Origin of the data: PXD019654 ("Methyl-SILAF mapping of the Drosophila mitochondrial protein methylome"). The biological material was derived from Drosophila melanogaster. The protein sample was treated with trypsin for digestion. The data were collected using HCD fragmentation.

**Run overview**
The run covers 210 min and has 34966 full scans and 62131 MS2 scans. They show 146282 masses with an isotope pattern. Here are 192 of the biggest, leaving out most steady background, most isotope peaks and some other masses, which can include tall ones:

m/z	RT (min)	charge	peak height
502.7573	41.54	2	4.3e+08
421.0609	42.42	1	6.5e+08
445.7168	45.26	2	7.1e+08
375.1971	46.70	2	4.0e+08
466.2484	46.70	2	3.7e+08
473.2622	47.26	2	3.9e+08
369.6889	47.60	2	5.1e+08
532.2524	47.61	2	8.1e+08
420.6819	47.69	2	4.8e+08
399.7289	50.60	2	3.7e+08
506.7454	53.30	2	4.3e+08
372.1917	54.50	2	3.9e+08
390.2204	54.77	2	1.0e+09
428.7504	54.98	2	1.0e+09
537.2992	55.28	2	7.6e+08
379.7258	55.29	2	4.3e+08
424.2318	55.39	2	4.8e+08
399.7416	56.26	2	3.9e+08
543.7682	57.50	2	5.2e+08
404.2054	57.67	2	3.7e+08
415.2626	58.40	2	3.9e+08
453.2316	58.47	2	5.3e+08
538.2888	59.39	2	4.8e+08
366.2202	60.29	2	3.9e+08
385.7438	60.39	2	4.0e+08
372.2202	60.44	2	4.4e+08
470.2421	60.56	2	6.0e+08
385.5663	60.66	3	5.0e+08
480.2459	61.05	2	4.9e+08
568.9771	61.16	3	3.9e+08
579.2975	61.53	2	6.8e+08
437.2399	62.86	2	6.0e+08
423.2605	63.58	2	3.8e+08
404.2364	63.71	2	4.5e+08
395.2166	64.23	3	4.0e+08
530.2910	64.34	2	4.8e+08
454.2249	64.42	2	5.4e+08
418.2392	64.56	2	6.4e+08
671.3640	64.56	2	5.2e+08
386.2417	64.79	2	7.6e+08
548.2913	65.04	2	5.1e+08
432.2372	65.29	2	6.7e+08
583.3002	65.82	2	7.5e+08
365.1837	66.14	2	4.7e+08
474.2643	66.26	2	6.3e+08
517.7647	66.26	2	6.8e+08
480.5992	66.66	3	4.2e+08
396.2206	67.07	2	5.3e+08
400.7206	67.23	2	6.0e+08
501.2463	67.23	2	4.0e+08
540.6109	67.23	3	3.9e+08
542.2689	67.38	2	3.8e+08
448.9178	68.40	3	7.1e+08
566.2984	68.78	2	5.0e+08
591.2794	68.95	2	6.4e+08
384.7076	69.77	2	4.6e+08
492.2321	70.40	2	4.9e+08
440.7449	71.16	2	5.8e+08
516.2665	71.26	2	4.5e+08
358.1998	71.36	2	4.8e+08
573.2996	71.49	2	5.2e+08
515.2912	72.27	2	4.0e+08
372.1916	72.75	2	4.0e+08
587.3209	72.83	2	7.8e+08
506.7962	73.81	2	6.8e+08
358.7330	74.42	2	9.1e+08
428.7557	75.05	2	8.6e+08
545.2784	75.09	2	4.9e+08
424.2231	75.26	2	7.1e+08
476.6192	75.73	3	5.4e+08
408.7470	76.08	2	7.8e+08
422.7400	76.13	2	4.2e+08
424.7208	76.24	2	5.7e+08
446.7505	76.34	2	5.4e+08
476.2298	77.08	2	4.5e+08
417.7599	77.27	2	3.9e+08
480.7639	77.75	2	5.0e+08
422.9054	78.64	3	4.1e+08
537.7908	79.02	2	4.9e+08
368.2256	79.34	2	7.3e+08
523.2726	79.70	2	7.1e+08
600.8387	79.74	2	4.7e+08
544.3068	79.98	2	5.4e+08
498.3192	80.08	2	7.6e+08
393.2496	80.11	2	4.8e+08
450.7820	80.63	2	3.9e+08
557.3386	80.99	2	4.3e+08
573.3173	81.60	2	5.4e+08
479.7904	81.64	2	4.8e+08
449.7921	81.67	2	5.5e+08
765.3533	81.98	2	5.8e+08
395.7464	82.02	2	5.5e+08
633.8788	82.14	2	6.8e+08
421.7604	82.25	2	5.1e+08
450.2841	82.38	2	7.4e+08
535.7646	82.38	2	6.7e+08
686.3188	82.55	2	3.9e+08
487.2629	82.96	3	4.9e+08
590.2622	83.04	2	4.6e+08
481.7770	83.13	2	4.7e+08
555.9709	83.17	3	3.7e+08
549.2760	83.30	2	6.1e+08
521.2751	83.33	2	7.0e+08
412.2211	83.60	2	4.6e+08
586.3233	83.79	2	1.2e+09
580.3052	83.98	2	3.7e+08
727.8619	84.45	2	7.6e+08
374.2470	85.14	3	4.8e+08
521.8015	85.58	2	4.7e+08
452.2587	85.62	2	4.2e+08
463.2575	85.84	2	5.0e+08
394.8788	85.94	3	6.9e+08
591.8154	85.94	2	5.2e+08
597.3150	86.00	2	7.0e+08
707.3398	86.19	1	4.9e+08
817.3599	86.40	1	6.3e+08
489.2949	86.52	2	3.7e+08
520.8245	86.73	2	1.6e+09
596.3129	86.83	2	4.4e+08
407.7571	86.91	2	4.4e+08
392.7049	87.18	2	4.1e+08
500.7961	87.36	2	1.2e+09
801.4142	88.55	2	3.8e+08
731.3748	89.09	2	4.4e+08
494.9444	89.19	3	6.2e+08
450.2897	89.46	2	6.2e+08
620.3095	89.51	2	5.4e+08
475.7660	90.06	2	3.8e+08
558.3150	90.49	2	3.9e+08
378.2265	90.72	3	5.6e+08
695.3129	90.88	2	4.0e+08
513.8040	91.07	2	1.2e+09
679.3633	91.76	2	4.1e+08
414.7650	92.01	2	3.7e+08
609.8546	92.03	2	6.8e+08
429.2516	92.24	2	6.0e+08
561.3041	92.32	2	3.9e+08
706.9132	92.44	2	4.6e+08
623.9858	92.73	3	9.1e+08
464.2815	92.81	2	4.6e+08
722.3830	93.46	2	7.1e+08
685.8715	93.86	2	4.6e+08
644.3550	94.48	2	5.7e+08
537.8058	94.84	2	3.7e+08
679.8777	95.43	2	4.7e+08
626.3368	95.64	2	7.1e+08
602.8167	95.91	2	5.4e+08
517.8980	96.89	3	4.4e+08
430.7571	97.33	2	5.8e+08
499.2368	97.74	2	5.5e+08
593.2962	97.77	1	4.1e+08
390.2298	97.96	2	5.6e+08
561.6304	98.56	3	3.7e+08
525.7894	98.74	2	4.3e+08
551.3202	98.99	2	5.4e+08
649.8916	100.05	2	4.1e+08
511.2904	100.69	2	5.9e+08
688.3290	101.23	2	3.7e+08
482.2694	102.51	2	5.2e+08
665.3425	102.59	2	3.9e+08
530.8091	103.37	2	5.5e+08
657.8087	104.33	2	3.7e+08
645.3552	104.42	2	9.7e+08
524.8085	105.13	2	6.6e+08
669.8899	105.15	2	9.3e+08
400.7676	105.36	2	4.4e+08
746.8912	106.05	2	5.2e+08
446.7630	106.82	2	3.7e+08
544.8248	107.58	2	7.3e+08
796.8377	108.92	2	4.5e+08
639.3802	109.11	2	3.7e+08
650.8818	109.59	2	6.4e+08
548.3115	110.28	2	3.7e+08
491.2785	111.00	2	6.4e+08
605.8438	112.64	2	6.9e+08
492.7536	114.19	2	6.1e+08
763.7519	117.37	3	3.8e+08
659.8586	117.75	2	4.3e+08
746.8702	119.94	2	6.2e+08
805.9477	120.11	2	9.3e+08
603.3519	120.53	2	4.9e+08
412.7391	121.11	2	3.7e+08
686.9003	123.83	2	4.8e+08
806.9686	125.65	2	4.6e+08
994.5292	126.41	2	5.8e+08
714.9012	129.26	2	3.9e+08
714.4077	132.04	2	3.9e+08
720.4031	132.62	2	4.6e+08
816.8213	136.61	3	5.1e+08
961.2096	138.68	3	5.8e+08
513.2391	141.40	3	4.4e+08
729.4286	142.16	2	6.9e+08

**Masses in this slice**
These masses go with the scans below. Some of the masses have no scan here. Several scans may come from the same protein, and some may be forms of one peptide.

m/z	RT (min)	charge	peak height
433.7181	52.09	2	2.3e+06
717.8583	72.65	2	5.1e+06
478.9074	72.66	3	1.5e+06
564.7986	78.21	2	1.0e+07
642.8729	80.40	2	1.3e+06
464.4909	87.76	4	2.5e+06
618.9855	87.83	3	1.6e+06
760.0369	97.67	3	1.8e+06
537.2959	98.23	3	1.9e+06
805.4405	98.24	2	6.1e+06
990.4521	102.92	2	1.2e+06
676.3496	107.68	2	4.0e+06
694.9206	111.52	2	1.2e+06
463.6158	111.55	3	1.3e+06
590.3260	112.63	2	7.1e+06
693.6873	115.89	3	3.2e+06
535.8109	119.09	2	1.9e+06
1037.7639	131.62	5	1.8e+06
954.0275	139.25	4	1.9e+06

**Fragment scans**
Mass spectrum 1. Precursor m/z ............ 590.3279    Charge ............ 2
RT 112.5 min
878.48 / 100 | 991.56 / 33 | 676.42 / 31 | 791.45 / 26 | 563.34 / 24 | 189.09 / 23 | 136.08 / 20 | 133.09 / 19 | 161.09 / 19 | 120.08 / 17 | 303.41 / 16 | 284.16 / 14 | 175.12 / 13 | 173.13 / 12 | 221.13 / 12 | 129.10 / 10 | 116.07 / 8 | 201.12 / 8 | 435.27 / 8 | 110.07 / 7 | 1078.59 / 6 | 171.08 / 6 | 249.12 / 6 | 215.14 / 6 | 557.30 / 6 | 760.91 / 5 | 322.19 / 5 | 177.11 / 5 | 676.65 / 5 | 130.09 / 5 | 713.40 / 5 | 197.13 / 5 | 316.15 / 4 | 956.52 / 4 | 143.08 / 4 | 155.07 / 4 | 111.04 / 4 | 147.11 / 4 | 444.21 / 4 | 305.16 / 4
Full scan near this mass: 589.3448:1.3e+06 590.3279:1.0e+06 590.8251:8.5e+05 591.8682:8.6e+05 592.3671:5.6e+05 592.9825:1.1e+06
Annotation: [(175.12, "y1"), (322.19, "y2"), (435.27, "y3"), (563.34, "y4"), (676.42, "y5"), (791.45, "y6"), (878.48, "y7"), (991.56, "y8"), (1078.59, "y9"), (189.09, "b2"), (305.16, "y2-17"), (171.08, "b2-18"), (284.16, "b3-18"), (161.09, "a2"), (173.13, "int(SI-28)"), (201.12, "int(SI)"), (316.15, "int(ISD)"), (444.21, "int(SDIQ)"), (120.08, "imm. F")]
Plausible peptides:
1. TSISDIQIFR | 0.99

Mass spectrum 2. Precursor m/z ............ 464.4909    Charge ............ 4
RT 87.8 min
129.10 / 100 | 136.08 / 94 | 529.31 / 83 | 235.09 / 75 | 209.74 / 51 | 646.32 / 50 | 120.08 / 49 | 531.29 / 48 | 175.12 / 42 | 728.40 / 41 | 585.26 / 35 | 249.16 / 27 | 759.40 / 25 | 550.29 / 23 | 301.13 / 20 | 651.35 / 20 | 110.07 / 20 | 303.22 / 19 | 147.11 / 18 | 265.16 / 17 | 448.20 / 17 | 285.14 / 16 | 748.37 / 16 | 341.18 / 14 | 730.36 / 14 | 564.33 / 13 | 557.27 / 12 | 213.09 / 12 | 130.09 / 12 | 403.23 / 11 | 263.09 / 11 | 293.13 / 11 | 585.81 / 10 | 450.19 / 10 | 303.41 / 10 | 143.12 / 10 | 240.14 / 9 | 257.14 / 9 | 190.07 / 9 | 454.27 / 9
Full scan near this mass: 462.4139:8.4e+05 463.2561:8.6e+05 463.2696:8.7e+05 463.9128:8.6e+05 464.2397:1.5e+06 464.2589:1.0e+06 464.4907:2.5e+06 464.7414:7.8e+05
Annotation: [(175.12, "y1"), (403.23, "y3"), (531.29, "y5"), (646.32, "y6"), (759.40, "y7"), (550.29, "y10^2+"), (585.81, "y11^2+"), (301.13, "b2"), (448.20, "b3"), (585.26, "b4"), (293.13, "b4^2+"), (257.14, "y5-18^2+"), (557.27, "a4"), (213.09, "int(PD)"), (285.14, "int(HF)"), (341.18, "int(PDK)"), (454.27, "int(PDKL)"), (110.07, "imm. H"), (120.08, "imm. F"), (136.08, "imm. Y")]
Plausible peptides:
1. YHFHVAPDKLDGALDR isolated at M+1 | 0.99

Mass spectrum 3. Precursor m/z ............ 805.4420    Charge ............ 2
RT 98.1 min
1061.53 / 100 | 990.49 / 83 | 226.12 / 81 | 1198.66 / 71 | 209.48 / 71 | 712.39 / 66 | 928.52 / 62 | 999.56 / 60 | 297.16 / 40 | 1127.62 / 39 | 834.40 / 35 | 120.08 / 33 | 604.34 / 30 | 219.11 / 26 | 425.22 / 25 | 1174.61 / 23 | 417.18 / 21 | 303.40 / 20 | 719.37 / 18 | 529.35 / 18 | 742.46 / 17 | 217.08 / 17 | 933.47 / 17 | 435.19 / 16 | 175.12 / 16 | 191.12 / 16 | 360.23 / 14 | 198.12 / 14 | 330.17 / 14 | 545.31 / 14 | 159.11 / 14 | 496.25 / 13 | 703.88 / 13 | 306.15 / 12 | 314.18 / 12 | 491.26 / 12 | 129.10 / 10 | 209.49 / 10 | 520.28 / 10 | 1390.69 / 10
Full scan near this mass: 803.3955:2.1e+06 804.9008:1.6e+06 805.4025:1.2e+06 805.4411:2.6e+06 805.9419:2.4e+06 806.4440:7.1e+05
Annotation: [(175.12, "y1"), (529.35, "y5"), (742.46, "y7"), (928.52, "y9"), (999.56, "y10"), (1127.62, "y11"), (1198.66, "y12"), (712.39, "y14^2+"), (703.88, "y14-17^2+"), (159.11, "a2"), (297.16, "int(PQA)"), (425.22, "int(PQAQ)"), (496.25, "int(PQAQA)")]
Plausible peptides:
1. SVPQAQAGENVGALLR | 0.99
Looks chimeric with: FASEIAGVDDLGTTGR/2 at m/z 804.90, with b2 219.11, b3 306.15, b4 435.19, y5 491.26, y6 604.34, y7 719.37, y8 834.40, y9 933.47, y10 990.49, y11 1061.53, y12 1174.61, y14 1390.69

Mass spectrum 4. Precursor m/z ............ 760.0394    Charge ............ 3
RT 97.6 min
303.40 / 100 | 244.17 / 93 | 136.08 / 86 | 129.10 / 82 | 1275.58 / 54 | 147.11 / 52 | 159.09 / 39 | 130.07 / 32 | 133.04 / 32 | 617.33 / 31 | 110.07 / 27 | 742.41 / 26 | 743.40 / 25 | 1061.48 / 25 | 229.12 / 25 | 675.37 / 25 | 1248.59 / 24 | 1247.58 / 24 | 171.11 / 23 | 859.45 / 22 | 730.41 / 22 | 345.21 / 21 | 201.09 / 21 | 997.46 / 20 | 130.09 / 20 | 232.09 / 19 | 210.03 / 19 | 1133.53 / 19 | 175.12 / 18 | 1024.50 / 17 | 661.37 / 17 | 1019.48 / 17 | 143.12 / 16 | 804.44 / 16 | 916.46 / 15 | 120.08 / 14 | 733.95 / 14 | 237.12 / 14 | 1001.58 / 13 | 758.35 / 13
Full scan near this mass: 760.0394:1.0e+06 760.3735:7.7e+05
Annotation: [(147.11, "y1"), (617.33, "y5"), (730.41, "y6"), (859.45, "y7"), (1019.48, "y8"), (1133.53, "y9"), (171.11, "b2"), (742.41, "b7"), (129.10, "y1-18"), (130.09, "y1-17"), (143.12, "a2"), (133.04, "imm. C(cam)"), (159.09, "imm. W")]
Plausible peptides:
1. VAKDTVQSWENC[+57.0215]ELNENLK isolated at M+1 | 0.90

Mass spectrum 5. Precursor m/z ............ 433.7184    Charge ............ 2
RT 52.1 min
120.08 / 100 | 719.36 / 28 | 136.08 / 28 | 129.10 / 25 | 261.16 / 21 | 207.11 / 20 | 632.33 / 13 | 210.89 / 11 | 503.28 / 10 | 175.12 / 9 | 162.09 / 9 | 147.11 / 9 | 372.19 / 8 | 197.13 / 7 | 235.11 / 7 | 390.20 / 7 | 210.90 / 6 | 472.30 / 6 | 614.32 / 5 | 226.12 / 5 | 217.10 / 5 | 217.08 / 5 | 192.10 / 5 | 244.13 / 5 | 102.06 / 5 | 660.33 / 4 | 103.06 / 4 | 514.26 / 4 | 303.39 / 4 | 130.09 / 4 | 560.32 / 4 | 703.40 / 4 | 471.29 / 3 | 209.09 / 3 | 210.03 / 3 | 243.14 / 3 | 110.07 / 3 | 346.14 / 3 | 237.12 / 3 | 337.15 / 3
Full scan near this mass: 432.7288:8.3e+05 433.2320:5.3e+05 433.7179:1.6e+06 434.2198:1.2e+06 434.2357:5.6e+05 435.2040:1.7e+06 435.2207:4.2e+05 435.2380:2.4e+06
Annotation: [(147.11, "y1"), (261.16, "y2"), (390.20, "y3"), (503.28, "y4"), (632.33, "y5"), (719.36, "y6"), (235.11, "b2"), (129.10, "y1-18"), (130.09, "y1-17"), (244.13, "y2-17"), (372.19, "y3-18"), (614.32, "y5-18"), (217.10, "b2-18"), (346.14, "b3-18"), (207.11, "a2"), (217.08, "int(SE)"), (243.14, "int(EI)"), (102.06, "imm. E"), (120.08, "imm. F")]
Plausible peptides:
1. FSEIENK | 0.99

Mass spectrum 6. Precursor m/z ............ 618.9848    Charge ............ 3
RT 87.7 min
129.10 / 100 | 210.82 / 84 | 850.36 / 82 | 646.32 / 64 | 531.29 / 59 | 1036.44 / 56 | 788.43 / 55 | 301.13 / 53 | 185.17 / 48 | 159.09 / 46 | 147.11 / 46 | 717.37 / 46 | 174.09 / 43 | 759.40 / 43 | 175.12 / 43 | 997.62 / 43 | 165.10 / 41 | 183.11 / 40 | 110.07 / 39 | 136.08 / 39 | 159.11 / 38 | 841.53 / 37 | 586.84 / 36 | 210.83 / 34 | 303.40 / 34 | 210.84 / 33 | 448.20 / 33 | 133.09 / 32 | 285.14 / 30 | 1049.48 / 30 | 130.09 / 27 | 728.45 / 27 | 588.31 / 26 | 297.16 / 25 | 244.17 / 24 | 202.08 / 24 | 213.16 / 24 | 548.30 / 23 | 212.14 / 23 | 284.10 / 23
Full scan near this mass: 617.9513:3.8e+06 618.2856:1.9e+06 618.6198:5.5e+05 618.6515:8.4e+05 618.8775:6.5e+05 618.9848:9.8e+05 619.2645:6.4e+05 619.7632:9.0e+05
Annotation: [(175.12, "y1"), (531.29, "y5"), (646.32, "y6"), (759.40, "y7"), (301.13, "b2"), (448.20, "b3"), (110.07, "imm. H"), (136.08, "imm. Y")]
Plausible peptides:
1. YHFHVAPDKLDGALDR isolated at M+1 | 0.90

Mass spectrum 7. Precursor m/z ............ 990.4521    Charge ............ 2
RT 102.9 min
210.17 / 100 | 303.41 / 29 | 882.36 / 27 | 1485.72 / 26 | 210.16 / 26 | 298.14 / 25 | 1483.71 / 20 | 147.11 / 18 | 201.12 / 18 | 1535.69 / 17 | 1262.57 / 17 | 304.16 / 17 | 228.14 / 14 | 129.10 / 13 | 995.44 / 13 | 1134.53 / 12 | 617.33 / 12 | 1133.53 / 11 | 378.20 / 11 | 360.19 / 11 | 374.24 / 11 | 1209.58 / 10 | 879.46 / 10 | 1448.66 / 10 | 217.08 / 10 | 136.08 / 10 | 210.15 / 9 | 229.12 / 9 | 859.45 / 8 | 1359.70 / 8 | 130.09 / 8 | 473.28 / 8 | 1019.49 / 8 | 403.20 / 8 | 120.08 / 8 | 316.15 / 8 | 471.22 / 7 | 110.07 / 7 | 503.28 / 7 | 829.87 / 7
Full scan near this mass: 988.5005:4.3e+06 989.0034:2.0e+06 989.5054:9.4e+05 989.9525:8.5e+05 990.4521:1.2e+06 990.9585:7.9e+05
Annotation: [(147.11, "y1"), (374.24, "y3"), (503.28, "y4"), (617.33, "y5"), (859.45, "y7"), (1019.49, "y8"), (1133.53, "y9"), (1262.57, "y10"), (1448.66, "y11"), (1535.69, "y12"), (217.08, "b2"), (316.15, "b3"), (129.10, "y1-18"), (130.09, "y1-17"), (298.14, "b3-18"), (471.22, "int(LNEN)"), (1134.53, "y9 isotope")]
Plausible peptides:
1. DTVQSWENC[+57.0215]ELNENLK isolated at M+1 | 0.99

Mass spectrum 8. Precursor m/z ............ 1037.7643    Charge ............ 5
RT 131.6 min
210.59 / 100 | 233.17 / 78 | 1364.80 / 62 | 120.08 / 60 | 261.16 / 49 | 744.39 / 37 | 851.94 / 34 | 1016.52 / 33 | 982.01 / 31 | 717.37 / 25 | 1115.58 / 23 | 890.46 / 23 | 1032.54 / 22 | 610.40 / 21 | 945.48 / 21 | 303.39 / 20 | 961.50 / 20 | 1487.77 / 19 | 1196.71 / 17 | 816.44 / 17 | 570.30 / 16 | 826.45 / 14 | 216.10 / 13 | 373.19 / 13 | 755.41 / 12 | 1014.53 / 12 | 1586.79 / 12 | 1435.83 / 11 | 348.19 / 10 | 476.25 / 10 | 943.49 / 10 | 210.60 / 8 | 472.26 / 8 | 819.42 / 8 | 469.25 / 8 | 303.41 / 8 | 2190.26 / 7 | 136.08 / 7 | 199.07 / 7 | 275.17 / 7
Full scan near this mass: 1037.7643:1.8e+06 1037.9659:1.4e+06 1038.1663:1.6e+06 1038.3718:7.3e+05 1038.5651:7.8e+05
Annotation: nothing assigned
Plausible peptides: no peptide assigned

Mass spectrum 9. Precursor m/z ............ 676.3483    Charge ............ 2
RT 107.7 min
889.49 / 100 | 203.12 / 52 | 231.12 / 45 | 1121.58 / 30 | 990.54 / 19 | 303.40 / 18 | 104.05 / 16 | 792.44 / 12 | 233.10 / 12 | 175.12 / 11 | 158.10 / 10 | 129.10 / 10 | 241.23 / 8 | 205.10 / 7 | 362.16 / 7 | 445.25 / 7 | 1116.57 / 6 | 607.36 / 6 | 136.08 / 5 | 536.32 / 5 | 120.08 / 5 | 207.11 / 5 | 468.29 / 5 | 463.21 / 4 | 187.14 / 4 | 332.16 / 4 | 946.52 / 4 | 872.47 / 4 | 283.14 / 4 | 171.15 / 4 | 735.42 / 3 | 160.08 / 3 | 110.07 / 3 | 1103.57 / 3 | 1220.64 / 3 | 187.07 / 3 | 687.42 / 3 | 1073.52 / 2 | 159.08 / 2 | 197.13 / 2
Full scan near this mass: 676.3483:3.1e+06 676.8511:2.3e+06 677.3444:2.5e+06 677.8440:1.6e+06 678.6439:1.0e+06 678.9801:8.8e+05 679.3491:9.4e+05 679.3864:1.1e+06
Annotation: [(175.12, "y1"), (536.32, "y4"), (607.36, "y5"), (735.42, "y6"), (792.44, "y7"), (889.49, "y8"), (445.25, "y8^2+"), (990.54, "y9"), (1121.58, "y10"), (1220.64, "y11"), (231.12, "b2"), (362.16, "b3"), (463.21, "b4"), (872.47, "y8-17"), (1103.57, "y10-18"), (203.12, "a2"), (205.10, "int(MT-28)"), (233.10, "int(MT)"), (283.14, "int(PGQ)"), (332.16, "int(VMT)"), (104.05, "imm. M"), (120.08, "imm. F")]
Plausible peptides:
1. MVMTPGQAFTIR | 0.99

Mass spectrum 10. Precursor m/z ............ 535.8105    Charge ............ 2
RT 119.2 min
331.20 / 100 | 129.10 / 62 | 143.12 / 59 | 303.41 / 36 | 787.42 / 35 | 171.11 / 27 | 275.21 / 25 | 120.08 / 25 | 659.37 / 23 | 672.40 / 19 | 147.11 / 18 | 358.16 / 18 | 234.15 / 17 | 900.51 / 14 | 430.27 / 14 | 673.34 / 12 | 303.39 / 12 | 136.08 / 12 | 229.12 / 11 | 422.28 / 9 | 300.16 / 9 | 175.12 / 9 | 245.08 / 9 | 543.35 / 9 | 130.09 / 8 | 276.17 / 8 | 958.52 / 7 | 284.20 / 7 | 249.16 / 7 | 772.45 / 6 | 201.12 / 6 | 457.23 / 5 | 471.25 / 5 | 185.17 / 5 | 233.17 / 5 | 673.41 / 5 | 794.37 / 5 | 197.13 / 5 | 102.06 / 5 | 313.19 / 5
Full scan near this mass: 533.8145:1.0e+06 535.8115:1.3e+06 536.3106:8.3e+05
Annotation: [(147.11, "y1"), (234.15, "y2"), (331.20, "y3"), (430.27, "y4"), (543.35, "y5"), (672.40, "y6"), (787.42, "y7"), (900.51, "y8"), (171.11, "b2"), (284.20, "b3"), (129.10, "y1-18"), (130.09, "y1-17"), (313.19, "y3-18"), (143.12, "a2"), (197.13, "int(VP)"), (201.12, "int(LD-28)"), (229.12, "int(LD)"), (245.08, "int(DE)"), (358.16, "int(LDE)"), (457.23, "int(DELV)"), (471.25, "int(LLDE)"), (102.06, "imm. E")]
Plausible peptides:
1. GLLDELVPSK | 0.99

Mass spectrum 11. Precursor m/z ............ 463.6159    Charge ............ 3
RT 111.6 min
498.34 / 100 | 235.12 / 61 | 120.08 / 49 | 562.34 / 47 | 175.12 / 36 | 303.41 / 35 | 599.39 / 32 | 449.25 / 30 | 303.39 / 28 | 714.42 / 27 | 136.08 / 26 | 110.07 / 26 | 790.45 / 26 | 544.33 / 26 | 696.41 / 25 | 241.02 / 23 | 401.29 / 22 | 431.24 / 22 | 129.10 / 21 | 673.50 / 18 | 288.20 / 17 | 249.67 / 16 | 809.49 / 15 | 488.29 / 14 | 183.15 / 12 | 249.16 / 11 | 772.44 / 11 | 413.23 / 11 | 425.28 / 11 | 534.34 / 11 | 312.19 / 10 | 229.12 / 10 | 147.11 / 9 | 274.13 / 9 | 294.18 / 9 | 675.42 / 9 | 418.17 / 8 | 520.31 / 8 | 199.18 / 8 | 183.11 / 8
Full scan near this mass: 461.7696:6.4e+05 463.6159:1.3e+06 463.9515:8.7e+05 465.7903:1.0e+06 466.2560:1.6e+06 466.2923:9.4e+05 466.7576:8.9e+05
Annotation: [(175.12, "y1"), (288.20, "y2"), (401.29, "y3"), (498.34, "y4"), (249.67, "y4^2+"), (599.39, "y5"), (714.42, "y6"), (235.12, "b2"), (449.25, "b4"), (562.34, "b5"), (675.42, "b6"), (790.45, "b7"), (696.41, "y6-18"), (809.49, "y7-18"), (431.24, "b4-18"), (544.33, "b5-18"), (772.44, "b7-18"), (534.34, "a5"), (229.12, "int(LD)"), (294.18, "int(PTI-18)"), (312.19, "int(PTI)"), (425.28, "int(PTII)"), (110.07, "imm. H")]
Plausible peptides:
1. HPTIILDTPILR | 0.99

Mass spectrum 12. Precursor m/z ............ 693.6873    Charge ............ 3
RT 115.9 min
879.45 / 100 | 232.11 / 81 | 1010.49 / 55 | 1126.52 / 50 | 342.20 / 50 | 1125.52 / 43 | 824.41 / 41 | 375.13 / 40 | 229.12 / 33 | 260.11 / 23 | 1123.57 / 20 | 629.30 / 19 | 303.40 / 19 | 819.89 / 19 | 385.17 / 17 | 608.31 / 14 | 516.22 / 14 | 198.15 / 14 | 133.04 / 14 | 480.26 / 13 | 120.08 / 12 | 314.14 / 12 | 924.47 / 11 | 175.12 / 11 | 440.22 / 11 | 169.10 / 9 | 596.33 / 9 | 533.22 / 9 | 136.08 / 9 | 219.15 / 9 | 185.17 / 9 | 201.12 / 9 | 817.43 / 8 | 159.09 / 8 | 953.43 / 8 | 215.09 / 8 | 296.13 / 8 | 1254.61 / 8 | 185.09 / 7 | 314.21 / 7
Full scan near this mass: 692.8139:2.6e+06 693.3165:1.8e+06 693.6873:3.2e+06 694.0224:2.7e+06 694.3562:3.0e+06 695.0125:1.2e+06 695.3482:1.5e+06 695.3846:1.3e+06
Annotation: [(175.12, "y1"), (596.33, "y5"), (879.45, "y8"), (440.22, "y8^2+"), (1010.49, "y9"), (1123.57, "y10"), (1254.61, "y11"), (819.89, "y15^2+"), (229.12, "b2"), (342.20, "b3"), (201.12, "a2"), (314.21, "a3"), (296.13, "int(PSE-18)"), (314.14, "int(PSE)"), (385.17, "int(PSEA)"), (516.22, "int(PSEAM)"), (629.30, "int(PSEAML)")]
Plausible peptides:
1. IDIVPSEAMLMPGEHGQVR | 0.99
Looks chimeric with: C[+57.0215]VDWMGGVGFTR/2 at m/z 692.81, with b2 260.11, b3 375.13, y4 480.26, y8 824.41, y10 1125.52

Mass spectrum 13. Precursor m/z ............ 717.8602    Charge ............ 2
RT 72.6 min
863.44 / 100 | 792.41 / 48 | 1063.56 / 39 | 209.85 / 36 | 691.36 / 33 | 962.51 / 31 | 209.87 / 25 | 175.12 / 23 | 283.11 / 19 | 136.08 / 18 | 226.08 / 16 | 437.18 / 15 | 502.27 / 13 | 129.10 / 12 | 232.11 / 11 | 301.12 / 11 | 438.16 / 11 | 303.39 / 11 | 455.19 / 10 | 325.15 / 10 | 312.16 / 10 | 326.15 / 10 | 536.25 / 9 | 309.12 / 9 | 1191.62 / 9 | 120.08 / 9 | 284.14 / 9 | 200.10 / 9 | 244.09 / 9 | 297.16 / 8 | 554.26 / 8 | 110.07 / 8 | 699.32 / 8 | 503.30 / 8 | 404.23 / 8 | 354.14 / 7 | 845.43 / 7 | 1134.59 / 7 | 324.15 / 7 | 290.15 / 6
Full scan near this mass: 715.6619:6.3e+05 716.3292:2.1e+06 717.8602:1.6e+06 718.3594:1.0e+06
Annotation: [(175.12, "y1"), (404.23, "y3"), (503.30, "y4"), (691.36, "y6"), (792.41, "y7"), (863.44, "y8"), (962.51, "y9"), (1063.56, "y10"), (1134.59, "y11"), (1191.62, "y12"), (244.09, "b2"), (301.12, "b3"), (845.43, "y8-18"), (226.08, "b2-18"), (283.11, "b3-18"), (354.14, "b4-18"), (455.19, "b5-18"), (554.26, "b6-18")]
Plausible peptides:
1. ENGATVATGMVTQR | 0.99

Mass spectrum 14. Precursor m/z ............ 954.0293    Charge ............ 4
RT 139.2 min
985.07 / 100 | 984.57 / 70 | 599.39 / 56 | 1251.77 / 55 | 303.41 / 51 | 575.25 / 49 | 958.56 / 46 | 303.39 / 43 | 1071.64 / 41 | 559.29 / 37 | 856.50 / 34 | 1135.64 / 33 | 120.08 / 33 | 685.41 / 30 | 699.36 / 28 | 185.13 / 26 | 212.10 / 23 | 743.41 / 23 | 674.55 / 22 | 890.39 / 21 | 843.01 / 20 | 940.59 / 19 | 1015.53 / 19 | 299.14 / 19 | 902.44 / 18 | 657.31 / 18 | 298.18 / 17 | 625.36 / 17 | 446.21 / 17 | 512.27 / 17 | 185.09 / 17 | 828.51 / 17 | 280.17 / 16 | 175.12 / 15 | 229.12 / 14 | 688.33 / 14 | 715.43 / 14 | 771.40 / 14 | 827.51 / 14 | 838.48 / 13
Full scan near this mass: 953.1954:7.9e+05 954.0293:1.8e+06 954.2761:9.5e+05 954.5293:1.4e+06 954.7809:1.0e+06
Annotation: [(175.12, "y1"), (599.39, "y5"), (827.51, "y7"), (940.59, "y8"), (1251.77, "y11"), (843.01, "y15^2+"), (984.57, "y18^2+"), (185.13, "b2"), (743.41, "b7"), (856.50, "b8"), (838.48, "b8-18"), (828.51, "a8"), (299.14, "int(PNS)"), (446.21, "int(PNSF)"), (559.29, "int(PNSFI)"), (575.25, "int(PTNFD)"), (120.08, "imm. F"), (985.07, "y18^2+ isotope")]
Plausible peptides:
1. LALPNSFIPTNFDISDVPADAPKHPTIILDTPILR isolated at M+1 | 0.85

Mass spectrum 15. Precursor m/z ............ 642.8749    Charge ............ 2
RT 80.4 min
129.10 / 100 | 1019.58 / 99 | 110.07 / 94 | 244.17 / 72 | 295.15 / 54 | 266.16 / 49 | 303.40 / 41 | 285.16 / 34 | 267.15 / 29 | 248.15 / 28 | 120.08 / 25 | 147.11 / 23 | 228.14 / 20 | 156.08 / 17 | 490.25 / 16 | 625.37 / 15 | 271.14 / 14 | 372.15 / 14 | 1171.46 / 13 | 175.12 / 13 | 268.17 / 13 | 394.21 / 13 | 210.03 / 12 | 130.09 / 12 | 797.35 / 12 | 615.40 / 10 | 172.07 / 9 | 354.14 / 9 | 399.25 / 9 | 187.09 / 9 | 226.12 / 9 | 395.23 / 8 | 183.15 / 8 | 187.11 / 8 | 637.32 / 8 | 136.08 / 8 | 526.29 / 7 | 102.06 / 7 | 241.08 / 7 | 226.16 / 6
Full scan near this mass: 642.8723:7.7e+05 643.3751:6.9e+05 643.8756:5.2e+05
Annotation: [(147.11, "y1"), (395.23, "y3"), (1019.58, "y9"), (266.16, "b2"), (129.10, "y1-18"), (130.09, "y1-17"), (248.15, "b2-18"), (526.29, "int(PISDI)"), (110.07, "imm. H"), (120.08, "imm. F")]
Plausible peptides:
1. HKPISDIVTFK | 0.90

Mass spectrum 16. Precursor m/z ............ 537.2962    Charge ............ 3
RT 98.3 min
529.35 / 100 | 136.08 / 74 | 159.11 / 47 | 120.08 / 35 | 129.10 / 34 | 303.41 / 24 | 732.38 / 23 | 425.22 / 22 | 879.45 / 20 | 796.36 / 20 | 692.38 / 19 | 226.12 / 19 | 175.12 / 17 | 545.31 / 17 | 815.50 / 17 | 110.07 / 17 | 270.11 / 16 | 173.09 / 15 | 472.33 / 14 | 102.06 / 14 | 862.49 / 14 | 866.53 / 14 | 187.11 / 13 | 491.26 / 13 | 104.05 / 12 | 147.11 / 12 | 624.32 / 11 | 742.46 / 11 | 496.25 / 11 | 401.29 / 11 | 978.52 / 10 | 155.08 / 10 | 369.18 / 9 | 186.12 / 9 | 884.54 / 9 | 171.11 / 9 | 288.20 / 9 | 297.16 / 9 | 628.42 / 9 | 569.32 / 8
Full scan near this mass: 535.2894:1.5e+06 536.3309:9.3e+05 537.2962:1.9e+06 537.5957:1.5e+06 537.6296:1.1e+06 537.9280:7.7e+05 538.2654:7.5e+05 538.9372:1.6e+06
The same neutral mass as scan 3, at another charge and at about the same time. Recurring here: that scan's y1, y5 and y7.
Annotation: [(175.12, "y1"), (288.20, "y2"), (401.29, "y3"), (472.33, "y4"), (529.35, "y5"), (628.42, "y6"), (742.46, "y7"), (187.11, "b2"), (159.11, "a2"), (297.16, "int(PQA)"), (425.22, "int(PQAQ)"), (496.25, "int(PQAQA)"), (102.06, "imm. E")]
Plausible peptides:
1. SVPQAQAGENVGALLR | 0.99

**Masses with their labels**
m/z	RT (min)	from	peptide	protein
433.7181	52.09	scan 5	FSEIENK	Ide
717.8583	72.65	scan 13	ENGATVATGMVTQR	mEFTu2
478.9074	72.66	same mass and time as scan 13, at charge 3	ENGATVATGMVTQR	mEFTu2
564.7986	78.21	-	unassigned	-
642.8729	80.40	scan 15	HKPISDIVTFK	Ide
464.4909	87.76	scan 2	YHFHVAPDKLDGALDR isolated at M+1	Ide
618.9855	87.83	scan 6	YHFHVAPDKLDGALDR isolated at M+1	Ide
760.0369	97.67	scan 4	VAKDTVQSWENC[+57.0215]ELNENLK isolated at M+1	Ide
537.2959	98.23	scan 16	SVPQAQAGENVGALLR	mEFTu2
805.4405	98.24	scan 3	SVPQAQAGENVGALLR	mEFTu2
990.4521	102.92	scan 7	DTVQSWENC[+57.0215]ELNENLK isolated at M+1	Ide
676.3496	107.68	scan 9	MVMTPGQAFTIR	mEFTu2
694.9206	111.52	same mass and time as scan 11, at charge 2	HPTIILDTPILR	Ide
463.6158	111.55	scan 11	HPTIILDTPILR	Ide
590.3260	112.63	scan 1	TSISDIQIFR	mEFTu2
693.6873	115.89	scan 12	IDIVPSEAMLMPGEHGQVR	mEFTu2
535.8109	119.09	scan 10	GLLDELVPSK	Ide
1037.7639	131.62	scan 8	unassigned	-
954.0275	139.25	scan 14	LALPNSFIPTNFDISDVPADAPKHPTIILDTPILR isolated at M+1	Ide

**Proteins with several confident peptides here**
- Scans 1, 3, 9, 12, 13 and 16: 5 peptides of Elongation factor Tu, mitochondrial (mEFTu2, Q7K3V6). These scans cover residues 300-309, 311-326, 388-406 and 413-438 of its 456 residues.
- Scans 2, 4, 5, 6, 7, 10, 11, 14 and 15: 8 peptides of Insulin-degrading enzyme (Ide, P22817). These scans cover residues 122-137, 248-254, 439-448, 478-531 and 956-966 of its 990 residues.